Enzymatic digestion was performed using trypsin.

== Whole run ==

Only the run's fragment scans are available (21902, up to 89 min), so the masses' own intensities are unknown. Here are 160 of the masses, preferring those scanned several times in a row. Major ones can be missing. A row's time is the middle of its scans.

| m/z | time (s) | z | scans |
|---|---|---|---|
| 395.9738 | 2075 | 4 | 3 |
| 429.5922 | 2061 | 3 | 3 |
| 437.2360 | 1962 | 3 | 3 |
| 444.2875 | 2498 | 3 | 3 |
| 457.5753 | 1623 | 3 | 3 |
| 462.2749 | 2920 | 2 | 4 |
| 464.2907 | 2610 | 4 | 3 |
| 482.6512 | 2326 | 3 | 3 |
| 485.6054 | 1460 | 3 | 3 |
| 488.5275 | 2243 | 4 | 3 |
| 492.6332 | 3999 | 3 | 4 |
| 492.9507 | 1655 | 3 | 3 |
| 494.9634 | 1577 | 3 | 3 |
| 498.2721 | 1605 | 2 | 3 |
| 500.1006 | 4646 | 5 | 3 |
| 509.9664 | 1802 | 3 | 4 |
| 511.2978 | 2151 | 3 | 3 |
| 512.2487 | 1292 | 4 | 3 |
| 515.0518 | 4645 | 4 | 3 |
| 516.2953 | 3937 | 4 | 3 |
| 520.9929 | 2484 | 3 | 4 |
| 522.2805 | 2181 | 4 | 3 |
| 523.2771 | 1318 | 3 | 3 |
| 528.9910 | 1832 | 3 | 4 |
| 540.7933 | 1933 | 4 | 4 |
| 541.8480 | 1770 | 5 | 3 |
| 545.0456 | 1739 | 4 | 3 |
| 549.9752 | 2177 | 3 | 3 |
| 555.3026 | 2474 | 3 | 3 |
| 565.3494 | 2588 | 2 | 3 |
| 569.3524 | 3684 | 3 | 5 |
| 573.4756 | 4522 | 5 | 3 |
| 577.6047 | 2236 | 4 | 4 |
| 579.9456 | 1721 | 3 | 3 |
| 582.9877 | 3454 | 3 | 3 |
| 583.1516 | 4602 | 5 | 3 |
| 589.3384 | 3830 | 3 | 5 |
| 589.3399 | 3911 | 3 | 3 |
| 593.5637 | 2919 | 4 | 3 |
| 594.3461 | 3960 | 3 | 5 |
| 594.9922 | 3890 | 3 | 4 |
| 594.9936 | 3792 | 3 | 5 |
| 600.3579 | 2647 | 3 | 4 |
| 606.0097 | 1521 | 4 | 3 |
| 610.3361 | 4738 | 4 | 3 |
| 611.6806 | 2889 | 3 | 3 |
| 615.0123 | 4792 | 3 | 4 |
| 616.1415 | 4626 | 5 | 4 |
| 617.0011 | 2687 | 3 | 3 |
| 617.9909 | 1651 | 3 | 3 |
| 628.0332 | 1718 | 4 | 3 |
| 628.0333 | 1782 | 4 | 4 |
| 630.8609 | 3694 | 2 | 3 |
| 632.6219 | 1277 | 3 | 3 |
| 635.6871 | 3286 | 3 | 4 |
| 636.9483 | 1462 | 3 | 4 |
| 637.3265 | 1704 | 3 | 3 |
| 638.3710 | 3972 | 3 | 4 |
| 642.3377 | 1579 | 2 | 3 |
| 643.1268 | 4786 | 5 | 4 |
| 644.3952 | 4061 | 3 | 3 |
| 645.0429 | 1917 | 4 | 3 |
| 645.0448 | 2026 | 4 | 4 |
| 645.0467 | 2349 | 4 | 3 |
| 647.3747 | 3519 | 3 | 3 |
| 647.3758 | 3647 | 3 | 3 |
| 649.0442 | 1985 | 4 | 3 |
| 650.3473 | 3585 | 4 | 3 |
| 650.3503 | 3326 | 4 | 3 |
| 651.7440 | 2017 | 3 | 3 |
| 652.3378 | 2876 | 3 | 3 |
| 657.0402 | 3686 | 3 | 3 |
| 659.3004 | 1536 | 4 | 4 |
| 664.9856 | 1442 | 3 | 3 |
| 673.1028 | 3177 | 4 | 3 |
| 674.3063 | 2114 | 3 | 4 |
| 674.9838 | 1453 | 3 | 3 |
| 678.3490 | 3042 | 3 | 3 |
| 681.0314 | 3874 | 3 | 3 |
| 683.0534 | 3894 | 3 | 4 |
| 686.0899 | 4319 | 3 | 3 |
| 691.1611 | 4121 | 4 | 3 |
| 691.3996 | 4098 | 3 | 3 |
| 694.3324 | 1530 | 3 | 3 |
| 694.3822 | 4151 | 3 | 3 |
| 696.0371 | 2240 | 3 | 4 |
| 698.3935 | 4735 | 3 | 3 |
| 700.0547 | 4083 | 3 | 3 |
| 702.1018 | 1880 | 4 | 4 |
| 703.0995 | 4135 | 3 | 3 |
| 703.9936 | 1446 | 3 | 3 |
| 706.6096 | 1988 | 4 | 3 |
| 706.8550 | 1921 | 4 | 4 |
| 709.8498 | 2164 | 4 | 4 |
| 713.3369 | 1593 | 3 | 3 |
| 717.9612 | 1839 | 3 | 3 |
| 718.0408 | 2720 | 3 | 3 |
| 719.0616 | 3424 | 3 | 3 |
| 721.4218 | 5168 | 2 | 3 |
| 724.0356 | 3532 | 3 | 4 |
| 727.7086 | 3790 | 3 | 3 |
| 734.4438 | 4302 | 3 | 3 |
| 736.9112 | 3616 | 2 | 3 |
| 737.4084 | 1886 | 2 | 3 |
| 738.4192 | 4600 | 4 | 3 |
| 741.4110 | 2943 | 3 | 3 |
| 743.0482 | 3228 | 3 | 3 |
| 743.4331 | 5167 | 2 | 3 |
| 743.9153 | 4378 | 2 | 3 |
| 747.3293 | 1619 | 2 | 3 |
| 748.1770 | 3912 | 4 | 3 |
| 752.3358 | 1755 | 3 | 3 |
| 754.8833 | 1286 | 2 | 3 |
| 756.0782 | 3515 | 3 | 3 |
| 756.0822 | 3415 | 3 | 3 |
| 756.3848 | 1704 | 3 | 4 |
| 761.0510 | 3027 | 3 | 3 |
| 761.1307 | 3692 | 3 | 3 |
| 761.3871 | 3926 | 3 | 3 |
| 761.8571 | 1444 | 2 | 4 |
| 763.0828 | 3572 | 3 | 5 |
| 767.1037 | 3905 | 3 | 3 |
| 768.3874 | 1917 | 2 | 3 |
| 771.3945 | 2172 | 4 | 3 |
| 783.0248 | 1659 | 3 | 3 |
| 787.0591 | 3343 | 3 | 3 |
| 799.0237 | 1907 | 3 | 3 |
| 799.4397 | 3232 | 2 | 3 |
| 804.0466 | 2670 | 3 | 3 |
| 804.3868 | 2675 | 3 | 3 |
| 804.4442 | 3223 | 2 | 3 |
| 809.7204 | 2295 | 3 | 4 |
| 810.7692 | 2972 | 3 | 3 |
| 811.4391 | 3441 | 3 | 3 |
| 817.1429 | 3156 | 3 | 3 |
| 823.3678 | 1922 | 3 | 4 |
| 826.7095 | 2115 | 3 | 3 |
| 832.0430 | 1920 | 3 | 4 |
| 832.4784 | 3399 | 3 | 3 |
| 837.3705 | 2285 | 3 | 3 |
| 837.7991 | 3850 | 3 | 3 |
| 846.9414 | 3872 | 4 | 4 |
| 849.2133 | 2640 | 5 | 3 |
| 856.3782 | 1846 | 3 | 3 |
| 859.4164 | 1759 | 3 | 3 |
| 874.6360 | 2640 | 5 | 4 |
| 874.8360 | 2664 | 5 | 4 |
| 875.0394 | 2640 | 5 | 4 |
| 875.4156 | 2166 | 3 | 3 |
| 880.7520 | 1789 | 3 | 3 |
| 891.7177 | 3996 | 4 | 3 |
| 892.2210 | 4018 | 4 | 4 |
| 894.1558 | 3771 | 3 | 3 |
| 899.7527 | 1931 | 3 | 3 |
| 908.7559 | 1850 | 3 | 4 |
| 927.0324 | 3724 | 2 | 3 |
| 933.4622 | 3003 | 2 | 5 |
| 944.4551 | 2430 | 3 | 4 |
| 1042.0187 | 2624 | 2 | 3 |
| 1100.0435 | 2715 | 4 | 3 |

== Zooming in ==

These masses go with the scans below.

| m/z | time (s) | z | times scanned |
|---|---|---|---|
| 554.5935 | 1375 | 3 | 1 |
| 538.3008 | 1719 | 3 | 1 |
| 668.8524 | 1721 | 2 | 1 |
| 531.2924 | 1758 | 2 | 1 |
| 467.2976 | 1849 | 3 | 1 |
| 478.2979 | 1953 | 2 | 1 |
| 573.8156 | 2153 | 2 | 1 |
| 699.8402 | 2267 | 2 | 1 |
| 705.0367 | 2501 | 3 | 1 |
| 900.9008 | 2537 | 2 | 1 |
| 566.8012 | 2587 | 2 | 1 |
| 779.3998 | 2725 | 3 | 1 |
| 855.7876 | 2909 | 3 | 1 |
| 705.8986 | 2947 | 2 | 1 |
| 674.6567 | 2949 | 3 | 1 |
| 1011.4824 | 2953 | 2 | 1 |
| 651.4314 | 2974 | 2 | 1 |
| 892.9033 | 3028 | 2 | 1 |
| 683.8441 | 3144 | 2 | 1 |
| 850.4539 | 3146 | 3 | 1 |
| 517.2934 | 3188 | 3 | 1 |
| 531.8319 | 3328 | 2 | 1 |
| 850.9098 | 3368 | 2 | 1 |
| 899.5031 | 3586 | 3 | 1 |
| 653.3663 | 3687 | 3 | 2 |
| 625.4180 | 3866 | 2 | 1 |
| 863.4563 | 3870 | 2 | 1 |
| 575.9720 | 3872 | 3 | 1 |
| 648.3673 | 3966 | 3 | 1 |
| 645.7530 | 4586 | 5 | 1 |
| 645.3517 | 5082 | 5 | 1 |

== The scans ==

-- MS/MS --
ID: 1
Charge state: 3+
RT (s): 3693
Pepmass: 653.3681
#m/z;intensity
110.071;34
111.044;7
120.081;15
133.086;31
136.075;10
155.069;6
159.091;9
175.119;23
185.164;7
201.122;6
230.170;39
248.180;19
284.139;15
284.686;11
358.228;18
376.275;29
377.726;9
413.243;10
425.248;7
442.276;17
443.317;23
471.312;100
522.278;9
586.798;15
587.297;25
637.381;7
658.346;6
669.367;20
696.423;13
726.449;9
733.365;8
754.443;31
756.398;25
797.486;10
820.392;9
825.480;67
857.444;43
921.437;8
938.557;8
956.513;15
Suggested sequence: [TMT6plex]-AGIPWAIVTSGSM[Oxidation]PVAR
How sure: 90%
Fragment annotation: y1 +R 175.119 | y4 +PVA 442.276 | y7 +GSM[Oxidation] 733.365 | y8 +S 820.392 | y9 +T 921.437 | b2 +[TMT6plex]-AG 358.228 | b3 +I 471.312 | b5 +PW 754.443 | b6 +A 825.480 | b7 +I 938.557 | y4-NH3 425.248 | y7-CH4SO 669.367 | y8-CH4SO 756.398 | y9-CH4SO 857.444 | y10-CH4SO 956.513 | a3 443.317 | a5 726.449 | a6 797.486 | int. VT 201.122 | int. PW 284.139 | Imm-W 159.091 | tag ion 230.170

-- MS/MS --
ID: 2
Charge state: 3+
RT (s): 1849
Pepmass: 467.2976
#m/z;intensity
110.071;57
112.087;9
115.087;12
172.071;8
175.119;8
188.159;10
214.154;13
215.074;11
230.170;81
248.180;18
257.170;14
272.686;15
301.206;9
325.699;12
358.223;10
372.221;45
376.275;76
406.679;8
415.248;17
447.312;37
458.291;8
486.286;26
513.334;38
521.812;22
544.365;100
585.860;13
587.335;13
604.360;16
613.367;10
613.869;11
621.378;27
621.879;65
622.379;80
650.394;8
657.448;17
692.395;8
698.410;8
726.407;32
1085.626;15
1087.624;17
Suggested sequence: [TMT6plex]-ANATRIPAK[TMT6plex]
How sure: 99%
Fragment annotation: y1 +K[TMT6plex] 376.275 | y2 +A 447.312 | y3 +P 544.365 | y3^2 272.686 | y4 +I 657.448 | b1 +[TMT6plex]-A 301.206 | b2 +N 415.248 | b3 +A 486.286 | b4 +T 587.335 | b5^2 +R 372.221 | b5-NH3 726.407 | a3 458.291 | Imm-R-NH3 112.087 | tag ion 230.170

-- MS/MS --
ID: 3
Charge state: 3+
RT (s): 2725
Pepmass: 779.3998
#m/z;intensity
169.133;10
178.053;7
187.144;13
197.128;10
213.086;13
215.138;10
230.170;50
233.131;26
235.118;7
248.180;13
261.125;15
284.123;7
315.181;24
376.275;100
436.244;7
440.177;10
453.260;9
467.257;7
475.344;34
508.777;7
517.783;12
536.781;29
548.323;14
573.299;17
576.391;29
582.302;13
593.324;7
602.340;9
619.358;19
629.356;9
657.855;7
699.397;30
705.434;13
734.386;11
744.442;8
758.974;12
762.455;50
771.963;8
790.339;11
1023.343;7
Suggested sequence: M[Oxidation]ISGQEQPDSGTITLGETVK[TMT6plex]
How sure: 90%
Fragment annotation: y1 +K[TMT6plex] 376.275 | y2 +V 475.344 | y3 +T 576.391 | y4 +E 705.434 | y5 +G 762.455 | b2 +M[Oxidation]I 261.125 | b7 790.339 | y5-H2O 744.442 | b2-CH4SO 197.128 | a2 233.131 | int. TI-CO 187.144 | int. PD 213.086 | int. TI 215.138 | tag ion 230.170

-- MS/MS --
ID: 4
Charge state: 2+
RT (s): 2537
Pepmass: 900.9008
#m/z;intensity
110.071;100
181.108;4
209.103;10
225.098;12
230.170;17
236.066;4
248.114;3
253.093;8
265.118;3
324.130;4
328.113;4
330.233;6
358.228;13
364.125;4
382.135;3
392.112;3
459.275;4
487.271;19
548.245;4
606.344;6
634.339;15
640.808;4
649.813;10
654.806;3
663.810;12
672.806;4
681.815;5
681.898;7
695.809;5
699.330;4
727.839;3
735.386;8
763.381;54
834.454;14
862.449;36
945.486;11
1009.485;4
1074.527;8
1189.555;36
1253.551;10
Suggested sequence: [TMT6plex]-QEFEVM[Oxidation]EDHAGTY
How sure: 99%
Fragment annotation: y5 548.245 | b1 +[TMT6plex]-Q 358.228 | b2 +E 487.271 | b3 +F 634.339 | b4 +E 763.381 | b5 +V 862.449 | b6 +M[Oxidation] 1009.485 | b8 +ED 1253.551 | b9^2 +H 695.809 | y2-H2O 265.118 | b6-CH4SO 945.486 | b7-CH4SO 1074.527 | b8-CH4SO 1189.555 | a1 330.233 | a2 459.275 | a3 606.344 | a4 735.386 | a5 834.454 | int. HA-CO 181.108 | int. HA 209.103 | int. DH-CO 225.098 | int. DH 253.093 | int. DHA 324.130 | int. EDH-H2O 364.125 | int. EDH 382.135 | int. M[Oxidation]ED 392.112 | Imm-H 110.071 | tag ion 230.170

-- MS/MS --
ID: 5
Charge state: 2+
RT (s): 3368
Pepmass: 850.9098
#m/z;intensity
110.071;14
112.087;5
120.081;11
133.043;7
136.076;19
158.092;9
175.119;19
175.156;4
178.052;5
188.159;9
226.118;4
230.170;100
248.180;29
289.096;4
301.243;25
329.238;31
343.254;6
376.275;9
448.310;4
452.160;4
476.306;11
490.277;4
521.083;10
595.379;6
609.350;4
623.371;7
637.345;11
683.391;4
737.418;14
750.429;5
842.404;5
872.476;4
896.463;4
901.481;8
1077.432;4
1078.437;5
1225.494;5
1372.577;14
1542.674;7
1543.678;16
Suggested sequence: [TMT6plex]-VFFNYC[Carbamidomethyl]QYSSR as its M+1 isotope
How sure: 95%
Fragment annotation: y1 +R 175.119 | y8 1077.432 | b1 +[TMT6plex]-V 329.238 | b2 +F 476.306 | b3 +F 623.371 | b4 +N 737.418 | y1-NH3 158.092 | a1 301.243 | a2 448.310 | a3 595.379 | int. YC[Carbamidomethyl]Q 452.160 | Imm-R-NH3 112.087 | Imm-F 120.081 | Imm-C(cam) 133.043 | Imm-Y 136.076 | tag ion 230.170 | y8 M+1 1078.437

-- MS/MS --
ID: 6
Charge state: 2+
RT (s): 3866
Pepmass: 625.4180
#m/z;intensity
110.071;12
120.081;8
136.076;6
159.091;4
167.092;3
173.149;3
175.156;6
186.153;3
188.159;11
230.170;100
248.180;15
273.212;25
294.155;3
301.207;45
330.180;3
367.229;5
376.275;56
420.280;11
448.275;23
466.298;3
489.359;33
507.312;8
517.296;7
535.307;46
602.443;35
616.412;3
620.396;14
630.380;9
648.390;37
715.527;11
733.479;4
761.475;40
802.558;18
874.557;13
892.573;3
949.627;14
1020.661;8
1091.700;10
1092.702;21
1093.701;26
Suggested sequence: [TMT6plex]-AFSILLK[TMT6plex]
How sure: 99%
Fragment annotation: y1 +K[TMT6plex] 376.275 | y2 +L 489.359 | y3 +L 602.443 | y4 +I 715.527 | y5 +S 802.558 | y6 +F 949.627 | b1 +[TMT6plex]-A 301.207 | b2 +F 448.275 | b3 +S 535.307 | b4 +I 648.390 | b5 +L 761.475 | b6 +L 874.557 | b3-H2O 517.296 | b4-H2O 630.380 | a1 273.212 | a2 420.280 | a3 507.312 | a4 620.396 | a5 733.479 | p-H2O^2 616.412 | Imm-F 120.081 | tag ion 230.170

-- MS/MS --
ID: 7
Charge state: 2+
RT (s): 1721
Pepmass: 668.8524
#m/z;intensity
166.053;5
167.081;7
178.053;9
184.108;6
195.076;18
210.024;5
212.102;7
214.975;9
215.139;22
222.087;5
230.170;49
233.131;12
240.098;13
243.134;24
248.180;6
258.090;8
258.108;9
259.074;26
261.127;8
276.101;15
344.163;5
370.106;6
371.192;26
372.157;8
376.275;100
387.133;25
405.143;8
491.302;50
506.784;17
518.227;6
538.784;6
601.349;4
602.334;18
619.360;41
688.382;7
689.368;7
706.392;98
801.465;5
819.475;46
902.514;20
Suggested sequence: IEQM[Oxidation]LSQDK[TMT6plex]
How sure: 99%
Fragment annotation: y1 +K[TMT6plex] 376.275 | y2 +D 491.302 | y3 +Q 619.360 | y4 +S 706.392 | y5 +L 819.475 | b2 +IE 243.134 | b3 +Q 371.192 | b4 +M[Oxidation] 518.227 | y3-H2O 601.349 | y3-NH3 602.334 | y4-H2O 688.382 | y4-NH3 689.368 | y5-H2O 801.465 | y6-CH4SO 902.514 | y7-H2O^2 538.784 | a2 215.139 | int. M[Oxidation]L-CO 233.131 | int. EQ-H2O 240.098 | int. EQ 258.108 | int. M[Oxidation]L 261.127 | int. QM[Oxidation] 276.101 | int. EQM[Oxidation]-H2O 387.133 | int. EQM[Oxidation] 405.143 | tag ion 230.170

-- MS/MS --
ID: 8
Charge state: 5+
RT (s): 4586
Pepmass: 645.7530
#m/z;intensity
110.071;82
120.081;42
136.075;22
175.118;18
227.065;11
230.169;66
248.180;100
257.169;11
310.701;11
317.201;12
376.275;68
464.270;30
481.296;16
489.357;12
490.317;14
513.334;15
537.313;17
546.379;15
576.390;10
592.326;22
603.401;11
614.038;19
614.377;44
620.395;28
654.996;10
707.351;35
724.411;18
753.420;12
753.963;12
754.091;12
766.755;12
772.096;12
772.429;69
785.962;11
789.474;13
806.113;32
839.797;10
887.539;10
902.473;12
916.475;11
Suggested sequence: [TMT6plex]-SFQDTTGSGTGDLRGVIQRLDYLHK[TMT6plex] as its M+2 isotope
How sure: 90%
Fragment annotation: y1 +K[TMT6plex] 376.275 | y2 +H 513.334 | y2^2 257.169 | y4 +YL 789.474 | y11^2 785.962 | y13^3 +LR 614.038 | y19^3 772.096 | b1 +[TMT6plex]-S 317.201 | b2 +F 464.270 | b3 +Q 592.326 | b4 +D 707.351 | Imm-H 110.071 | Imm-F 120.081 | Imm-Y 136.075 | tag ion 230.169 | y13^3 M+1 614.377 | y19^3 M+1 772.429

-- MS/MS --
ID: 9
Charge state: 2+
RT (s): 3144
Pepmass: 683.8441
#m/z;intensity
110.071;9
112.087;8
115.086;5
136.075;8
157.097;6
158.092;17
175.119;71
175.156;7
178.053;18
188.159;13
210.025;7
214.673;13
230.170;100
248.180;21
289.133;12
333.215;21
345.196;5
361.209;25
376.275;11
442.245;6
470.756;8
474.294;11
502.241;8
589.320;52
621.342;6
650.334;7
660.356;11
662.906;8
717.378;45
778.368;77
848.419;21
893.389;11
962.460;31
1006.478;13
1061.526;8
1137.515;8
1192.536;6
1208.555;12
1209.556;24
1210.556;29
Suggested sequence: [TMT6plex]-MLDAGMNVMR
How sure: 99%
Fragment annotation: y1 +R 175.119 | y7 778.368 | y8 +D 893.389 | y9 +L 1006.478 | b1 +[TMT6plex]-M 361.209 | b2 +L 474.294 | b3 +D 589.320 | b4 +A 660.356 | b5 +G 717.378 | b6 +M 848.419 | b7 +N 962.460 | b8 +V 1061.526 | y1-NH3 158.092 | y2-NH3 289.133 | y4-NH3 502.241 | a1 333.215 | Imm-R-NH3 112.087 | tag ion 230.170

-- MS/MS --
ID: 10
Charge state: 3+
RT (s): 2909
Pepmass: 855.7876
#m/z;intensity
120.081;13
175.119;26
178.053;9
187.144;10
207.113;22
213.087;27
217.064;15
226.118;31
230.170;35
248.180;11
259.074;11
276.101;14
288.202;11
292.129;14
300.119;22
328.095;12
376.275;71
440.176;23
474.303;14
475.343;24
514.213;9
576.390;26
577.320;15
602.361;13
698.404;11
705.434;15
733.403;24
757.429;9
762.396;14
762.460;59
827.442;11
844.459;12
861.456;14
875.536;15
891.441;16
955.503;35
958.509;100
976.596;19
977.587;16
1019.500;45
Compared with scan 3, this peptide measures about 229.16 Da heavier. Shared peaks include that scan's y1, y2, y3, y4 and y5. Moved by the same mass: scan 3's b7 to 1019.500.
Suggested sequence: [TMT6plex]-M[Oxidation]ISGQEQPDSGTITLGETVK[TMT6plex]
How sure: 99%
Fragment annotation: y1 +K[TMT6plex] 376.275 | y2 +V 475.343 | y3 +T 576.390 | y4 +E 705.434 | y5 +G 762.460 | y6 +L 875.536 | b3 +[TMT6plex]-M[Oxidation]IS 577.320 | b5 +GQ 762.396 | b6 +E 891.441 | b7 +Q 1019.500 | b5-CH4SO 698.404 | b6-CH4SO 827.442 | b7-CH4SO 955.503 | int. PDS 300.119 | tag ion 230.170

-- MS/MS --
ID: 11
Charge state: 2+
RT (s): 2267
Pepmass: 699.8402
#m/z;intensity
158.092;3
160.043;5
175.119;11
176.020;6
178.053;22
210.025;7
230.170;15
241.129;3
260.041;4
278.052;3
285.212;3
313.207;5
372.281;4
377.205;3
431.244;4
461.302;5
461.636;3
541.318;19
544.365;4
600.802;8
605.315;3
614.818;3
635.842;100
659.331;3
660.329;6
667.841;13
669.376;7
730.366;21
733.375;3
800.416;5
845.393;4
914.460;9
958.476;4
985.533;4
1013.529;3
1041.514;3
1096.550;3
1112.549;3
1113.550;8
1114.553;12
Suggested sequence: [TMT6plex]-M[Oxidation]LDAGM[Oxidation]NVMR
How sure: 50%
Alternative assignments: [TMT6plex]-M[Oxidation]LDAGMNVM[Oxidation]R 35%
Fragment annotation (first sequence): y1 +R 175.119 | b1 +[TMT6plex]-M[Oxidation] 377.205 | b3 +LD 605.315 | b5 +AG 733.375 | y1-NH3 158.092 | y6-CH4SO 659.331 | y7-CH4SO 730.366 | y8-CH4SO 845.393 | y9-CH4SO 958.476 | b3-CH4SO 541.318 | b5-CH4SO 669.376 | p-CH4SO^2 667.841 | tag ion 230.170

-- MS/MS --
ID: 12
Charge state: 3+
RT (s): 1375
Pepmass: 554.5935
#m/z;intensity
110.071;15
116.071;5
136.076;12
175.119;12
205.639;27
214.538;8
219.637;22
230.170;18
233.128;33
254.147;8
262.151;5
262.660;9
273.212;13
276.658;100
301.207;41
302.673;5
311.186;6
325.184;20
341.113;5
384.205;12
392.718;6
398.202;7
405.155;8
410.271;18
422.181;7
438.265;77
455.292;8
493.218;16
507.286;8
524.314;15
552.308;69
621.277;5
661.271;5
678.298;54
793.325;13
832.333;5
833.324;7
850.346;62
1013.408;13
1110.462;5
Suggested sequence: [TMT6plex]-AHNPYGDGQAC[Carbamidomethyl]SR
How sure: 99%
Fragment annotation: y1 +R 175.119 | y2 +S 262.151 | y3 +C[Carbamidomethyl] 422.181 | y4 +A 493.218 | y5 +Q 621.277 | y6 +G 678.298 | y7 +D 793.325 | y8 +G 850.346 | y9 +Y 1013.408 | y10 +P 1110.462 | b1 +[TMT6plex]-A 301.207 | b2 +H 438.265 | b2^2 219.637 | b3 +N 552.308 | b3^2 276.658 | b4^2 +P 325.184 | y3-NH3 405.155 | y6-NH3 661.271 | y8-H2O 832.333 | y8-NH3 833.324 | b5-NH3^2 398.202 | a1 273.212 | a2 410.271 | a3 524.314 | Imm-H 110.071 | Imm-Y 136.076 | tag ion 230.170

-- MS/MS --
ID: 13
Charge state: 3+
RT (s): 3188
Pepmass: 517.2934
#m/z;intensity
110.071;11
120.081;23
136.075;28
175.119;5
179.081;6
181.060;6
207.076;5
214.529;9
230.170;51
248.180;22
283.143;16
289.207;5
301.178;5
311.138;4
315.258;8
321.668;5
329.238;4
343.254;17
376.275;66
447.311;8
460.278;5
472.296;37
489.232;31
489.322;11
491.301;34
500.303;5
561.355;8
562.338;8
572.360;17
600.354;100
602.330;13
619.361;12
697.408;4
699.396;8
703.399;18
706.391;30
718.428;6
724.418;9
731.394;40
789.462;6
Compared with scan 7, this peptide measures about 213.17 Da heavier. Shared peaks include that scan's y1, y2, y3 and y4. Moved by the same mass: scan 7's b4 to 731.394.
Suggested sequence: [TMT6plex]-IEQMLSQDK[TMT6plex]
How sure: 99%
Fragment annotation: y1 +K[TMT6plex] 376.275 | y2 +D 491.301 | y3 +Q 619.361 | y4 +S 706.391 | b1 +[TMT6plex]-I 343.254 | b2 +E 472.296 | b3 +Q 600.354 | b4 +M 731.394 | y3-NH3 602.330 | y3-H2O^2 301.178 | a1 315.258 | a3 572.360 | a4 703.399 | tag ion 230.170

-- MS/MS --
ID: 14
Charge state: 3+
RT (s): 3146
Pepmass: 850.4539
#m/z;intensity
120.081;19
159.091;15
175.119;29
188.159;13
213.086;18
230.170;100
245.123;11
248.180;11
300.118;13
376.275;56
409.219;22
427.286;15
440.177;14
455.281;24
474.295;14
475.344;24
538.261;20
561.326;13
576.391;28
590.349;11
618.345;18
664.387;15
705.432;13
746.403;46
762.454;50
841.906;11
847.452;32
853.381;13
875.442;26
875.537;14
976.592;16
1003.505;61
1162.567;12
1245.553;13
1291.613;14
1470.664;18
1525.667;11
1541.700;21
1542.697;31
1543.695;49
Relative to scan 10, this peptide measures about 16.00 Da lighter. Shared peaks include scan 10's y1, y2, y3, y4, y5 and y6. Moved by the same mass: scan 10's b3 to 561.326, b5 to 746.403, b6 to 875.442, b7 to 1003.505.
Suggested sequence: [TMT6plex]-MISGQEQPDSGTITLGETVK[TMT6plex]
How sure: 99%
Fragment annotation: y1 +K[TMT6plex] 376.275 | y2 +V 475.344 | y3 +T 576.391 | y4 +E 705.432 | y5 +G 762.454 | y6 +L 875.537 | y7 +T 976.592 | b2 +[TMT6plex]-MI 474.295 | b3 +S 561.326 | b4 +G 618.345 | b5 +Q 746.403 | b6 +E 875.442 | b7 +Q 1003.505 | a4 590.349 | int. PDS 300.118 | tag ion 230.170
Likely also present: [TMT6plex]-PQYQTWEEFSR/2 at m/z 850.42, with y1 175.119 | y3 409.219 | b2 455.281 | y4 538.261 | b5 847.452 | y6 853.381 | b7 1162.567 | y9 1245.553 | b8 1291.613

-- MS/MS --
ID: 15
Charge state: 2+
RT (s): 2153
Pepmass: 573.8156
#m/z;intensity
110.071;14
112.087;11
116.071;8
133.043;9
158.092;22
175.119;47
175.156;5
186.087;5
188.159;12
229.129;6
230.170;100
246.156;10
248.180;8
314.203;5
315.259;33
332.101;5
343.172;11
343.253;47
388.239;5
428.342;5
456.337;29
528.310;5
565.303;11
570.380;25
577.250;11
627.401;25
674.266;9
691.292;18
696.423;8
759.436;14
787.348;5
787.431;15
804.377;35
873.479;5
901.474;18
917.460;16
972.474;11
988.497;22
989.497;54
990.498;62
Suggested sequence: [TMT6plex]-LLNGC[Carbamidomethyl]NAR
How sure: 99%
Fragment annotation: y1 +R 175.119 | y2 +A 246.156 | y5 +GC[Carbamidomethyl]N 577.250 | y6 +N 691.292 | y7 +L 804.377 | b1 +[TMT6plex]-L 343.253 | b2 +L 456.337 | b3 +N 570.380 | b4 +G 627.401 | b5 +C[Carbamidomethyl] 787.431 | b6 +N 901.474 | y1-NH3 158.092 | y2-NH3 229.129 | y3-NH3 343.172 | y6-NH3 674.266 | y7-NH3 787.348 | a1 315.259 | a2 428.342 | a5 759.436 | a6 873.479 | p-NH3^2 565.303 | int. NA 186.087 | int. NGC[Carbamidomethyl] 332.101 | Imm-R-NH3 112.087 | Imm-C(cam) 133.043 | tag ion 230.170

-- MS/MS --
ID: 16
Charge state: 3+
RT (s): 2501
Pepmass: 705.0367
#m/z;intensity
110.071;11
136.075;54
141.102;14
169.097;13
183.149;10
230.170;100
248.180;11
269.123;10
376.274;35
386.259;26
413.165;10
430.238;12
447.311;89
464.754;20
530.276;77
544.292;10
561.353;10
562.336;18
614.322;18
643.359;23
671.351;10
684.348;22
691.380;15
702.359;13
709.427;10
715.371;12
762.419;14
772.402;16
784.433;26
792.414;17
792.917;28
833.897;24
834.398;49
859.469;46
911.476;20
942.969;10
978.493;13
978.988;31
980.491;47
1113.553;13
Suggested sequence: [TMT6plex]-GQDIERYYPAEDAK[TMT6plex]
How sure: 99%
Fragment annotation: y1 +K[TMT6plex] 376.274 | y2 +A 447.311 | y3 +D 562.336 | y4 +E 691.380 | y5 +A 762.419 | y6 +P 859.469 | y6^2 430.238 | y9^2 +RYY 671.351 | y11^2 +IE 792.414 | b3 +[TMT6plex]-GQD 530.276 | b4 +I 643.359 | b5 +E 772.402 | b6^2 +R 464.754 | b12^2 833.897 | b6-NH3 911.476 | int. PA-CO 141.102 | int. PA 169.097 | int. PAED 413.165 | Imm-Y 136.075 | tag ion 230.170 | y11^2 M+1 792.917

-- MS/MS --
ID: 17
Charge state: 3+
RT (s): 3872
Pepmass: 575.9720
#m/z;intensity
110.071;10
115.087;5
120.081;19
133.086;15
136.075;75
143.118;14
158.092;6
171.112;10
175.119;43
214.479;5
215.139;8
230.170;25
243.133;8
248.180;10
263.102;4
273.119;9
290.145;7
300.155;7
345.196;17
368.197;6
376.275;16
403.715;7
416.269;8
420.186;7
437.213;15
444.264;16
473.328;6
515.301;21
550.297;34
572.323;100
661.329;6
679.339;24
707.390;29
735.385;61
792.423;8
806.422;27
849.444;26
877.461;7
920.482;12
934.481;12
Suggested sequence: [TMT6plex]-DVAGYAAGLELFDR
How sure: 99%
Fragment annotation: y1 +R 175.119 | y2 +D 290.145 | y3 +F 437.213 | y4 +L 550.297 | y5 +E 679.339 | y6 +L 792.423 | y7 +G 849.444 | y8 +A 920.482 | b1 +[TMT6plex]-D 345.196 | b2 +V 444.264 | b3 +A 515.301 | b4 +G 572.323 | b5 +Y 735.385 | b6 +A 806.422 | b7 +A 877.461 | b8 +G 934.481 | y1-NH3 158.092 | y2-NH3 273.119 | y3-NH3 420.186 | y5-H2O 661.329 | a2 416.269 | a5 707.390 | int. VA-CO 143.118 | int. VA 171.112 | int. LE-CO 215.139 | int. LE 243.133 | int. FD 263.102 | int. GLE 300.155 | Imm-F 120.081 | Imm-Y 136.075 | tag ion 230.170

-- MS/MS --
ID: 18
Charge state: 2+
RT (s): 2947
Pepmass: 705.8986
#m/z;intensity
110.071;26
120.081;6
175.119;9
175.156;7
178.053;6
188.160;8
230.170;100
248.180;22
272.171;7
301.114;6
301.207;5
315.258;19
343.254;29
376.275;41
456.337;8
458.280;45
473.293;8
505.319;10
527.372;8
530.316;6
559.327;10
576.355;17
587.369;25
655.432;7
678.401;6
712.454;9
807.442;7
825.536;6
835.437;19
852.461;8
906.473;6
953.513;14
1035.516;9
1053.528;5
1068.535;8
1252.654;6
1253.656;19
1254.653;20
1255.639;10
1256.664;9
Suggested sequence: [TMT6plex]-LDTFEAEK[TMT6plex]
How sure: 99%
Fragment annotation: y1 +K[TMT6plex] 376.275 | y2 +E 505.319 | y3 +A 576.355 | y5 +FE 852.461 | y6 +T 953.513 | y7 +D 1068.535 | b1 +[TMT6plex]-L 343.254 | b2 +D 458.280 | b3 +T 559.327 | b5 +FE 835.437 | b6 +A 906.473 | b7 +E 1035.516 | a1 315.258 | a5 807.442 | Imm-F 120.081 | tag ion 230.170
Likely also present: [TMT6plex]-LIAQGLPNK[TMT6plex]/2 at m/z 706.46, with b2 456.337 | b3 527.372 | y3 587.369 | b4 655.432 | b5 712.454 | b6 825.536

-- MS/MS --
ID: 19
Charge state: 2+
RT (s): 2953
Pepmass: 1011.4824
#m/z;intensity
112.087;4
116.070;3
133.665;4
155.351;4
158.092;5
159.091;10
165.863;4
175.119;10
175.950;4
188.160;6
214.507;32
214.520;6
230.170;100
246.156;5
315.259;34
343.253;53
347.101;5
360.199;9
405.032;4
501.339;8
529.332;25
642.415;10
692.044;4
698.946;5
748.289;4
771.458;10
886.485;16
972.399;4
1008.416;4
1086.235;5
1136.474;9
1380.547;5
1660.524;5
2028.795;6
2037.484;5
Suggested sequence: [TMT6plex]-IWIEDQSTNC[Carbamidomethyl]GENAR
How sure: 99%
Fragment annotation: y1 +R 175.119 | y2 +A 246.156 | y3 +N 360.199 | y9 1008.416 | y10 +Q 1136.474 | y12 +ED 1380.547 | b1 +[TMT6plex]-I 343.253 | b2 +W 529.332 | b3 +I 642.415 | b4 +E 771.458 | b5 +D 886.485 | y1-NH3 158.092 | a1 315.259 | a2 501.339 | int. C[Carbamidomethyl]GE 347.101 | Imm-R-NH3 112.087 | Imm-W 159.091 | tag ion 230.170

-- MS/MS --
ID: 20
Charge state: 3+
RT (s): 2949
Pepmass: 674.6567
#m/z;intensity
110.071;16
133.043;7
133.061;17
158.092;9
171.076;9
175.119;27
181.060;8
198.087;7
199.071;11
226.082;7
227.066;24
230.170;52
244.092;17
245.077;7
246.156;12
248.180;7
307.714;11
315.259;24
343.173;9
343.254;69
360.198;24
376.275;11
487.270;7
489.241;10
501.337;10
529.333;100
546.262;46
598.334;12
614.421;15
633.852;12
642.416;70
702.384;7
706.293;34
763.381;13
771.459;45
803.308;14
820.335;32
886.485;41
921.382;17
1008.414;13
The same neutral mass as scan 19, at another charge and at about the same time. The peaks in common include scan 19's b2, b3, b4, b5, y1, y2, y3 and y9.
Suggested sequence: [TMT6plex]-IWIEDQSTNC[Carbamidomethyl]GENAR
How sure: 99%
Fragment annotation: y1 +R 175.119 | y2 +A 246.156 | y3 +N 360.198 | y4 +E 489.241 | y5 +G 546.262 | y6 +C[Carbamidomethyl] 706.293 | y7 +N 820.335 | y8 +T 921.382 | y9 +S 1008.414 | b1 +[TMT6plex]-I 343.254 | b2 +W 529.333 | b3 +I 642.416 | b4 +E 771.459 | b5 +D 886.485 | y1-NH3 158.092 | y3-NH3 343.173 | y7-NH3 803.308 | a1 315.259 | a2 501.337 | a3 614.421 | int. ED-H2O 227.066 | int. DQ 244.092 | int. ED 245.077 | Imm-C(cam) 133.043 | tag ion 230.170

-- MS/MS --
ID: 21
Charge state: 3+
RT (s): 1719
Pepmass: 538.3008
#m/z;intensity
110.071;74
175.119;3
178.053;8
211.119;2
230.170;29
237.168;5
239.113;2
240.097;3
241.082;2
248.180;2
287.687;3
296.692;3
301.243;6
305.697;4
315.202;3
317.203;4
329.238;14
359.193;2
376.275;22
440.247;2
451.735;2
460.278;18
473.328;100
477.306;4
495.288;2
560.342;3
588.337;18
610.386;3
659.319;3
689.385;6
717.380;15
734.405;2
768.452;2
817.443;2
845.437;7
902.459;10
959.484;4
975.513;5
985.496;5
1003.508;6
Suggested sequence: [TMT6plex]-VMQEQGTHPK[TMT6plex]
How sure: 99%
Fragment annotation: y1 +K[TMT6plex] 376.275 | y2 +P 473.328 | y2^2 237.168 | y3 +H 610.386 | y3^2 305.697 | y5 +GT 768.452 | b1 +[TMT6plex]-V 329.238 | b2 +M 460.278 | b3 +Q 588.337 | b4 +E 717.380 | b5 +Q 845.437 | b6 +G 902.459 | b7 +T 1003.508 | y6-NH3^2 440.247 | b7-H2O 985.496 | a1 301.243 | a3 560.342 | a4 689.385 | a5 817.443 | a7 975.513 | int. TH-CO 211.119 | int. TH 239.113 | Imm-H 110.071 | tag ion 230.170

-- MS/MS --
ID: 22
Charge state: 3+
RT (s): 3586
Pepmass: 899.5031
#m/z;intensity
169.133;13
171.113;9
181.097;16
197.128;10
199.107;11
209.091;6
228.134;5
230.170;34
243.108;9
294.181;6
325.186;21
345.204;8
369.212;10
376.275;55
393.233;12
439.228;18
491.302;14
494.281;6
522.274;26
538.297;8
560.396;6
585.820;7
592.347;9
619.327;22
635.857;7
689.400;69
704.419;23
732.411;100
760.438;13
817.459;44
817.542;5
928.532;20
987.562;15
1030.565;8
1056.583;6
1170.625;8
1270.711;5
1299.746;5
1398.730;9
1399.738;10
Suggested sequence: [TMT6plex]-YEPIPVQNVEPTLGIGAPTDK[TMT6plex]
How sure: 99%
Fragment annotation: y1 +K[TMT6plex] 376.275 | y2 +D 491.302 | y3 +T 592.347 | y4 +P 689.400 | y4^2 345.204 | y5 +A 760.438 | y6 +G 817.459 | y8 +GI 987.562 | y8^2 494.281 | b1 +[TMT6plex]-Y 393.233 | b2 +E 522.274 | b3 +P 619.327 | b4 +I 732.411 | b6 +PV 928.532 | b7 +Q 1056.583 | b8 +N 1170.625 | b10 +VE 1398.730 | a4 704.419 | int. PV-CO 169.133 | int. LG 171.113 | int. PT-H2O 181.097 | int. PV 197.128 | int. PT 199.107 | int. VQ 228.134 | int. QN 243.108 | int. PVQ 325.186 | int. PTLG 369.212 | int. PVQN 439.228 | int. PVQNV 538.297 | tag ion 230.170 | b10 M+1 1399.738

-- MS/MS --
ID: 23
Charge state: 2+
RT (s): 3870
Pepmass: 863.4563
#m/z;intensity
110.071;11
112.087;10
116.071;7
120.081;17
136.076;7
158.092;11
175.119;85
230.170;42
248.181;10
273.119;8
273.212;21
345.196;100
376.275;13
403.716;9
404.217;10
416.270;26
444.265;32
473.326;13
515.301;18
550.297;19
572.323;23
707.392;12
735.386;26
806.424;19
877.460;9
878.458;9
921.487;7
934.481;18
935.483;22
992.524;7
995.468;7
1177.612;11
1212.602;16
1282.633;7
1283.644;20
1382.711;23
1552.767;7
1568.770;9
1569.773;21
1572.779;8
The same neutral mass as scan 17, in a different charge state and at about the same time. Recurring here: scan 17's b3, b4, b5, b6, b7, b8, y1 and y4.
Suggested sequence: [TMT6plex]-DVAGYAAGLELFDR
How sure: 99%
Fragment annotation: y1 +R 175.119 | y4 +LFD 550.297 | y12 1282.633 | b1 +[TMT6plex]-D 345.196 | b2 +V 444.265 | b3 +A 515.301 | b4 +G 572.323 | b5 +Y 735.386 | b6 +A 806.424 | b7 +A 877.460 | b8 +G 934.481 | y1-NH3 158.092 | y2-NH3 273.119 | a2 416.270 | a5 707.392 | Imm-R-NH3 112.087 | Imm-F 120.081 | Imm-Y 136.076 | tag ion 230.170 | b7 M+1 878.458

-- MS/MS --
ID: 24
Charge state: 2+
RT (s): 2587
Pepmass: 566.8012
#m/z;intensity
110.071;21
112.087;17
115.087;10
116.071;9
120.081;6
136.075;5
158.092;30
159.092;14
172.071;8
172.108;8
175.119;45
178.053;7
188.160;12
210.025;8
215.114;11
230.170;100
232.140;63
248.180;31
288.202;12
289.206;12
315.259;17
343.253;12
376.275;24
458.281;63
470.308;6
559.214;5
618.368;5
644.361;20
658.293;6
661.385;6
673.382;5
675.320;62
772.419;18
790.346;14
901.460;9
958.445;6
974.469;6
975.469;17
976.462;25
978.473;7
Suggested sequence: [TMT6plex]-IDWQEGR
How sure: 99%
Fragment annotation: y1 +R 175.119 | y2 +G 232.140 | y5 +WQE 675.320 | y6 +D 790.346 | b1 +[TMT6plex]-I 343.253 | b2 +D 458.281 | b3 +W 644.361 | b4 +Q 772.419 | b5 +E 901.460 | y1-NH3 158.092 | y2-NH3 215.114 | y5-NH3 658.293 | a1 315.259 | int. DWQE 559.214 | Imm-R-NH3 112.087 | Imm-W 159.092 | tag ion 230.170

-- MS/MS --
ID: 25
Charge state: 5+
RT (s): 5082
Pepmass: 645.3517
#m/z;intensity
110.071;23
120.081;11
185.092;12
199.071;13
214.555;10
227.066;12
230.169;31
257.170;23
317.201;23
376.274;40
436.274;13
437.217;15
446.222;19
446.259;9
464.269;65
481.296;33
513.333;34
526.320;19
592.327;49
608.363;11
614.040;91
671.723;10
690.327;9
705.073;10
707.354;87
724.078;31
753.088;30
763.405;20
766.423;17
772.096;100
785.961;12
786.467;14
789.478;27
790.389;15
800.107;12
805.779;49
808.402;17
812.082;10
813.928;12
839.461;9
Suggested sequence: [TMT6plex]-SFQDTTGSGTGDLRGVIQRLDYLHK[TMT6plex]
How sure: 99%
Fragment annotation: y1 +K[TMT6plex] 376.274 | y2 +H 513.333 | y2^2 257.170 | y4 +YL 789.478 | y11^2 785.961 | y13^3 +LR 614.040 | y16^3 +TGD 705.073 | y17^3 +G 724.078 | y18^3 +S 753.088 | y19^3 +G 772.096 | y20^3 +T 805.779 | y21^3 +T 839.461 | b1 +[TMT6plex]-S 317.201 | b2 +F 464.269 | b3 +Q 592.327 | b4 +D 707.354 | b5 +T 808.402 | b21^3 812.082 | b2-H2O 446.259 | b4-NH3 690.327 | b5-H2O 790.389 | a2 436.274 | Imm-H 110.071 | Imm-F 120.081 | tag ion 230.169 | y11^2 M+1 786.467

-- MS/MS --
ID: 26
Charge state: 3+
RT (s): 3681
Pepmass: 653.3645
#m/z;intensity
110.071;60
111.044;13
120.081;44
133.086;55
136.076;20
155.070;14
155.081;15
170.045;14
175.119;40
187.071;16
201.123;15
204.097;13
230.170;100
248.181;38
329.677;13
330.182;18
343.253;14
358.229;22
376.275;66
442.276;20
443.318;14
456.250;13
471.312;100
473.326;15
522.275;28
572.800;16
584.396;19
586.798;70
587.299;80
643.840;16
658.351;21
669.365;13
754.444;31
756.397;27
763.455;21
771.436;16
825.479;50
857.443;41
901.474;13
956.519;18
Same precursor as scan 1 and at about the same time. Recurring here: scan 1's b2, b3, b5, b6, y1 and y4.
Suggested sequence: [TMT6plex]-AGIPWAIVTSGSM[Oxidation]PVAR
How sure: 90%
Fragment annotation: y1 +R 175.119 | y4 +PVA 442.276 | b2 +[TMT6plex]-AG 358.229 | b3 +I 471.312 | b5 +PW 754.444 | b6 +A 825.479 | y7-CH4SO 669.365 | y8-CH4SO 756.397 | y9-CH4SO 857.443 | y10-CH4SO 956.519 | a3 443.318 | tag ion 230.170

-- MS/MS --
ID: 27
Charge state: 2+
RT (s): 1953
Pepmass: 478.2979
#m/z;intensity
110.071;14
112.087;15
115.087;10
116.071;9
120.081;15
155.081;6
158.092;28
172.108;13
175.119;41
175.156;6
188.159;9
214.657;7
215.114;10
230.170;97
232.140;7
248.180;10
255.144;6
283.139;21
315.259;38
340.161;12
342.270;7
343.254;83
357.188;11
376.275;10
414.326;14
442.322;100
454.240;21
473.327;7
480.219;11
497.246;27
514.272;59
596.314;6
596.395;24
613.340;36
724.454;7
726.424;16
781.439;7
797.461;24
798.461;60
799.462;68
Suggested sequence: [TMT6plex]-IVPGQGR
How sure: 98%
Fragment annotation: y1 +R 175.119 | y2 +G 232.140 | y5 +PGQ 514.272 | y6 +V 613.340 | b1 +[TMT6plex]-I 343.254 | b2 +V 442.322 | b4 +PG 596.395 | b5 +Q 724.454 | y1-NH3 158.092 | y2-NH3 215.114 | y5-NH3 497.246 | y6-NH3 596.314 | a1 315.259 | a2 414.326 | int. PG 155.081 | int. PGQ 283.139 | int. PGQG 340.161 | Imm-R-NH3 112.087 | tag ion 230.170

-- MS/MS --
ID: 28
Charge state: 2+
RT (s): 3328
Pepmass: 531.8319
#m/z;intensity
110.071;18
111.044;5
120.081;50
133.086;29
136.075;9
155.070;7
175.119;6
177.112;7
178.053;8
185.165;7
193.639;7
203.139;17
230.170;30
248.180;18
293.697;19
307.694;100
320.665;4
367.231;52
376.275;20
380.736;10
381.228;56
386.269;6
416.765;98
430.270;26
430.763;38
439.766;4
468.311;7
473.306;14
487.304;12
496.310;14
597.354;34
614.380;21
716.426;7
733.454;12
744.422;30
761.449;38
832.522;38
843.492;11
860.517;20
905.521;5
Suggested sequence: [TMT6plex]-RVEFVLA
How sure: 90%
Fragment annotation: y2 +LA 203.139 | b1 +[TMT6plex]-R 386.269 | b3 +VE 614.380 | b4 +F 761.449 | b4^2 381.228 | b5 +V 860.517 | b5^2 430.763 | b6^2 +L 487.304 | b2-NH3 468.311 | b3-NH3 597.354 | b4-NH3 744.422 | b5-NH3 843.492 | a4 733.454 | a5 832.522 | Imm-F 120.081 | tag ion 230.170

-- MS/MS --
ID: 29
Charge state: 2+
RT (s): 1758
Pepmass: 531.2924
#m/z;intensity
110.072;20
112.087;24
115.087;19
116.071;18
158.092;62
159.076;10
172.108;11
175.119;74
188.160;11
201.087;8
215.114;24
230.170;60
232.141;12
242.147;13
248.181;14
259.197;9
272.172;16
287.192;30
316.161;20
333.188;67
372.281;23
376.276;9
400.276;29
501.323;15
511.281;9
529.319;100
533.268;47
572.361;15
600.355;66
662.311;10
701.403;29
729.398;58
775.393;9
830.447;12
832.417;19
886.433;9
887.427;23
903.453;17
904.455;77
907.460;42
Suggested sequence: [TMT6plex]-GLEAETGR
How sure: 99%
Fragment annotation: y1 +R 175.119 | y2 +G 232.141 | y3 +T 333.188 | y5 +AE 533.268 | y6 +E 662.311 | y7 +L 775.393 | b1 +[TMT6plex]-G 287.192 | b2 +L 400.276 | b3 +E 529.319 | b4 +A 600.355 | b5 +E 729.398 | b6 +T 830.447 | y1-NH3 158.092 | y2-NH3 215.114 | y3-NH3 316.161 | a1 259.197 | a2 372.281 | a3 501.323 | a4 572.361 | a5 701.403 | int. TG 159.076 | int. EA 201.087 | Imm-R-NH3 112.087 | tag ion 230.170

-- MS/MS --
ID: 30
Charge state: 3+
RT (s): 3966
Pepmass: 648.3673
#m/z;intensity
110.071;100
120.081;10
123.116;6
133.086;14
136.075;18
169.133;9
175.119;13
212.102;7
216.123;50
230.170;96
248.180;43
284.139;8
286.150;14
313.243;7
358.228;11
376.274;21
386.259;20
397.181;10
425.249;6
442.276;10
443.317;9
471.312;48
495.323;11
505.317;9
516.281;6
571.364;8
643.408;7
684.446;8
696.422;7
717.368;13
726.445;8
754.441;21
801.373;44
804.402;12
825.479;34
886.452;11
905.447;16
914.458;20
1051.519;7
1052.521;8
Suggested sequence: [TMT6plex]-AGIPWAIVTSGSMPVAR as its M+1 isotope
How sure: 99%
Fragment annotation: y1 +R 175.119 | y4 +PVA 442.276 | y7 +GSM 717.368 | y8 +S 804.402 | y9 +T 905.447 | b2 +[TMT6plex]-AG 358.228 | b3 +I 471.312 | b5 +PW 754.441 | b6 +A 825.479 | y4-NH3 425.249 | a3 443.317 | a5 726.445 | tag ion 230.170

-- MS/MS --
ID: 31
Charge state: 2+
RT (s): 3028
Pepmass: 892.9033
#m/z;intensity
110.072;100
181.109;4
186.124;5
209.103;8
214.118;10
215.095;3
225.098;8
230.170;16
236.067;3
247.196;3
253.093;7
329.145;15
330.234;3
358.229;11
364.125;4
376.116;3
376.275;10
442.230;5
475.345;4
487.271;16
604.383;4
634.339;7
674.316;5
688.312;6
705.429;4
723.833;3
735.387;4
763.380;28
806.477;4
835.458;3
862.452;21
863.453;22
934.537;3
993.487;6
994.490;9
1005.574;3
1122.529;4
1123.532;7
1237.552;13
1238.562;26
Compared with scan 4, this peptide measures about 16.00 Da lighter. Recurring here: scan 4's b1, b2, b3, b4 and b5. Shifted by that mass: scan 4's b6 to 993.487, b8 to 1237.552.
Suggested sequence: [TMT6plex]-QEFEVMEDHAGTY
How sure: 99%
Fragment annotation: b1 +[TMT6plex]-Q 358.229 | b2 +E 487.271 | b3 +F 634.339 | b4 +E 763.380 | b5 +V 862.452 | b6 +M 993.487 | b7 +E 1122.529 | b8 +D 1237.552 | a1 330.234 | a4 735.387 | int. HA-CO 181.109 | int. HA 209.103 | int. DH-CO 225.098 | int. DH 253.093 | int. MED 376.116 | Imm-H 110.072 | tag ion 230.170 | b5 M+1 863.453

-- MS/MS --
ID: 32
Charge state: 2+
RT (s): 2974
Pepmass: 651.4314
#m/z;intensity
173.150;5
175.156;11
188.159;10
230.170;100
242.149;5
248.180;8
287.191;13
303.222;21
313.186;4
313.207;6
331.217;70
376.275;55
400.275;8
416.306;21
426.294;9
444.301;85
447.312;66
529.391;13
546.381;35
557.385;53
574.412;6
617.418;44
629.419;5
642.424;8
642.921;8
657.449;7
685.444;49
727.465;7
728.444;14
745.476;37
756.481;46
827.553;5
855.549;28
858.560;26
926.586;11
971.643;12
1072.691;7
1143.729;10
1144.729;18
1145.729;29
Suggested sequence: [TMT6plex]-TLIQAVAK[TMT6plex]
How sure: 99%
Fragment annotation: y1 +K[TMT6plex] 376.275 | y2 +A 447.312 | y3 +V 546.381 | y4 +A 617.418 | y5 +Q 745.476 | y6 +I 858.560 | y7 +L 971.643 | b1 +[TMT6plex]-T 331.217 | b2 +L 444.301 | b3 +I 557.385 | b4 +Q 685.444 | b5 +A 756.481 | b6 +V 855.549 | b7 +A 926.586 | y5-NH3 728.444 | b2-H2O 426.294 | a1 303.222 | a2 416.306 | a3 529.391 | a4 657.449 | a6 827.553 | p-H2O^2 642.424 | p-NH3^2 642.921 | int. IQ 242.149 | int. IQA 313.186 | tag ion 230.170

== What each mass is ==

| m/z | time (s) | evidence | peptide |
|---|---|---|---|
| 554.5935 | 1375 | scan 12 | [TMT6plex]-AHNPYGDGQAC[Carbamidomethyl]SR |
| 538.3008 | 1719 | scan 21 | [TMT6plex]-VMQEQGTHPK[TMT6plex] |
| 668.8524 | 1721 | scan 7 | IEQM[Oxidation]LSQDK[TMT6plex] |
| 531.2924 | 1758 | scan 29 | [TMT6plex]-GLEAETGR |
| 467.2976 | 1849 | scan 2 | [TMT6plex]-ANATRIPAK[TMT6plex] |
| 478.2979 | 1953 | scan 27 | [TMT6plex]-IVPGQGR |
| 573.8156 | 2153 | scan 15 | [TMT6plex]-LLNGC[Carbamidomethyl]NAR |
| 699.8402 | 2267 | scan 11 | [TMT6plex]-M[Oxidation]LDAGM[Oxidation]NVMR (site uncertain) |
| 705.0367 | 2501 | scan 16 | [TMT6plex]-GQDIERYYPAEDAK[TMT6plex] |
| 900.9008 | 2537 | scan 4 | [TMT6plex]-QEFEVM[Oxidation]EDHAGTY |
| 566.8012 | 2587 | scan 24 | [TMT6plex]-IDWQEGR |
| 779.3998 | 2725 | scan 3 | M[Oxidation]ISGQEQPDSGTITLGETVK[TMT6plex] |
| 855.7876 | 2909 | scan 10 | [TMT6plex]-M[Oxidation]ISGQEQPDSGTITLGETVK[TMT6plex] |
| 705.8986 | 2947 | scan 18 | [TMT6plex]-LDTFEAEK[TMT6plex] |
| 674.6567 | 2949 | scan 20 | [TMT6plex]-IWIEDQSTNC[Carbamidomethyl]GENAR |
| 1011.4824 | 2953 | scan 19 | [TMT6plex]-IWIEDQSTNC[Carbamidomethyl]GENAR |
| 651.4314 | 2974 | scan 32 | [TMT6plex]-TLIQAVAK[TMT6plex] |
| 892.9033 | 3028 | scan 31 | [TMT6plex]-QEFEVMEDHAGTY |
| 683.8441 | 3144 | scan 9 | [TMT6plex]-MLDAGMNVMR |
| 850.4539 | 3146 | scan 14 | [TMT6plex]-MISGQEQPDSGTITLGETVK[TMT6plex] |
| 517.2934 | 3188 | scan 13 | [TMT6plex]-IEQMLSQDK[TMT6plex] |
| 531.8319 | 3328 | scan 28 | [TMT6plex]-RVEFVLA |
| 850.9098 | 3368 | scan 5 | [TMT6plex]-VFFNYC[Carbamidomethyl]QYSSR as its M+1 isotope |
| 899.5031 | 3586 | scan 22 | [TMT6plex]-YEPIPVQNVEPTLGIGAPTDK[TMT6plex] |
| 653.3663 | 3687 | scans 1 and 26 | [TMT6plex]-AGIPWAIVTSGSM[Oxidation]PVAR |
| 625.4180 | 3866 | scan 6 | [TMT6plex]-AFSILLK[TMT6plex] |
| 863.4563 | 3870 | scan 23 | [TMT6plex]-DVAGYAAGLELFDR |
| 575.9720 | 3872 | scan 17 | [TMT6plex]-DVAGYAAGLELFDR |
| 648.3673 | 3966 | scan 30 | [TMT6plex]-AGIPWAIVTSGSMPVAR as its M+1 isotope |
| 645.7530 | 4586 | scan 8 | [TMT6plex]-SFQDTTGSGTGDLRGVIQRLDYLHK[TMT6plex] as its M+2 isotope |
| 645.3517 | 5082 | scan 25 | [TMT6plex]-SFQDTTGSGTGDLRGVIQRLDYLHK[TMT6plex] |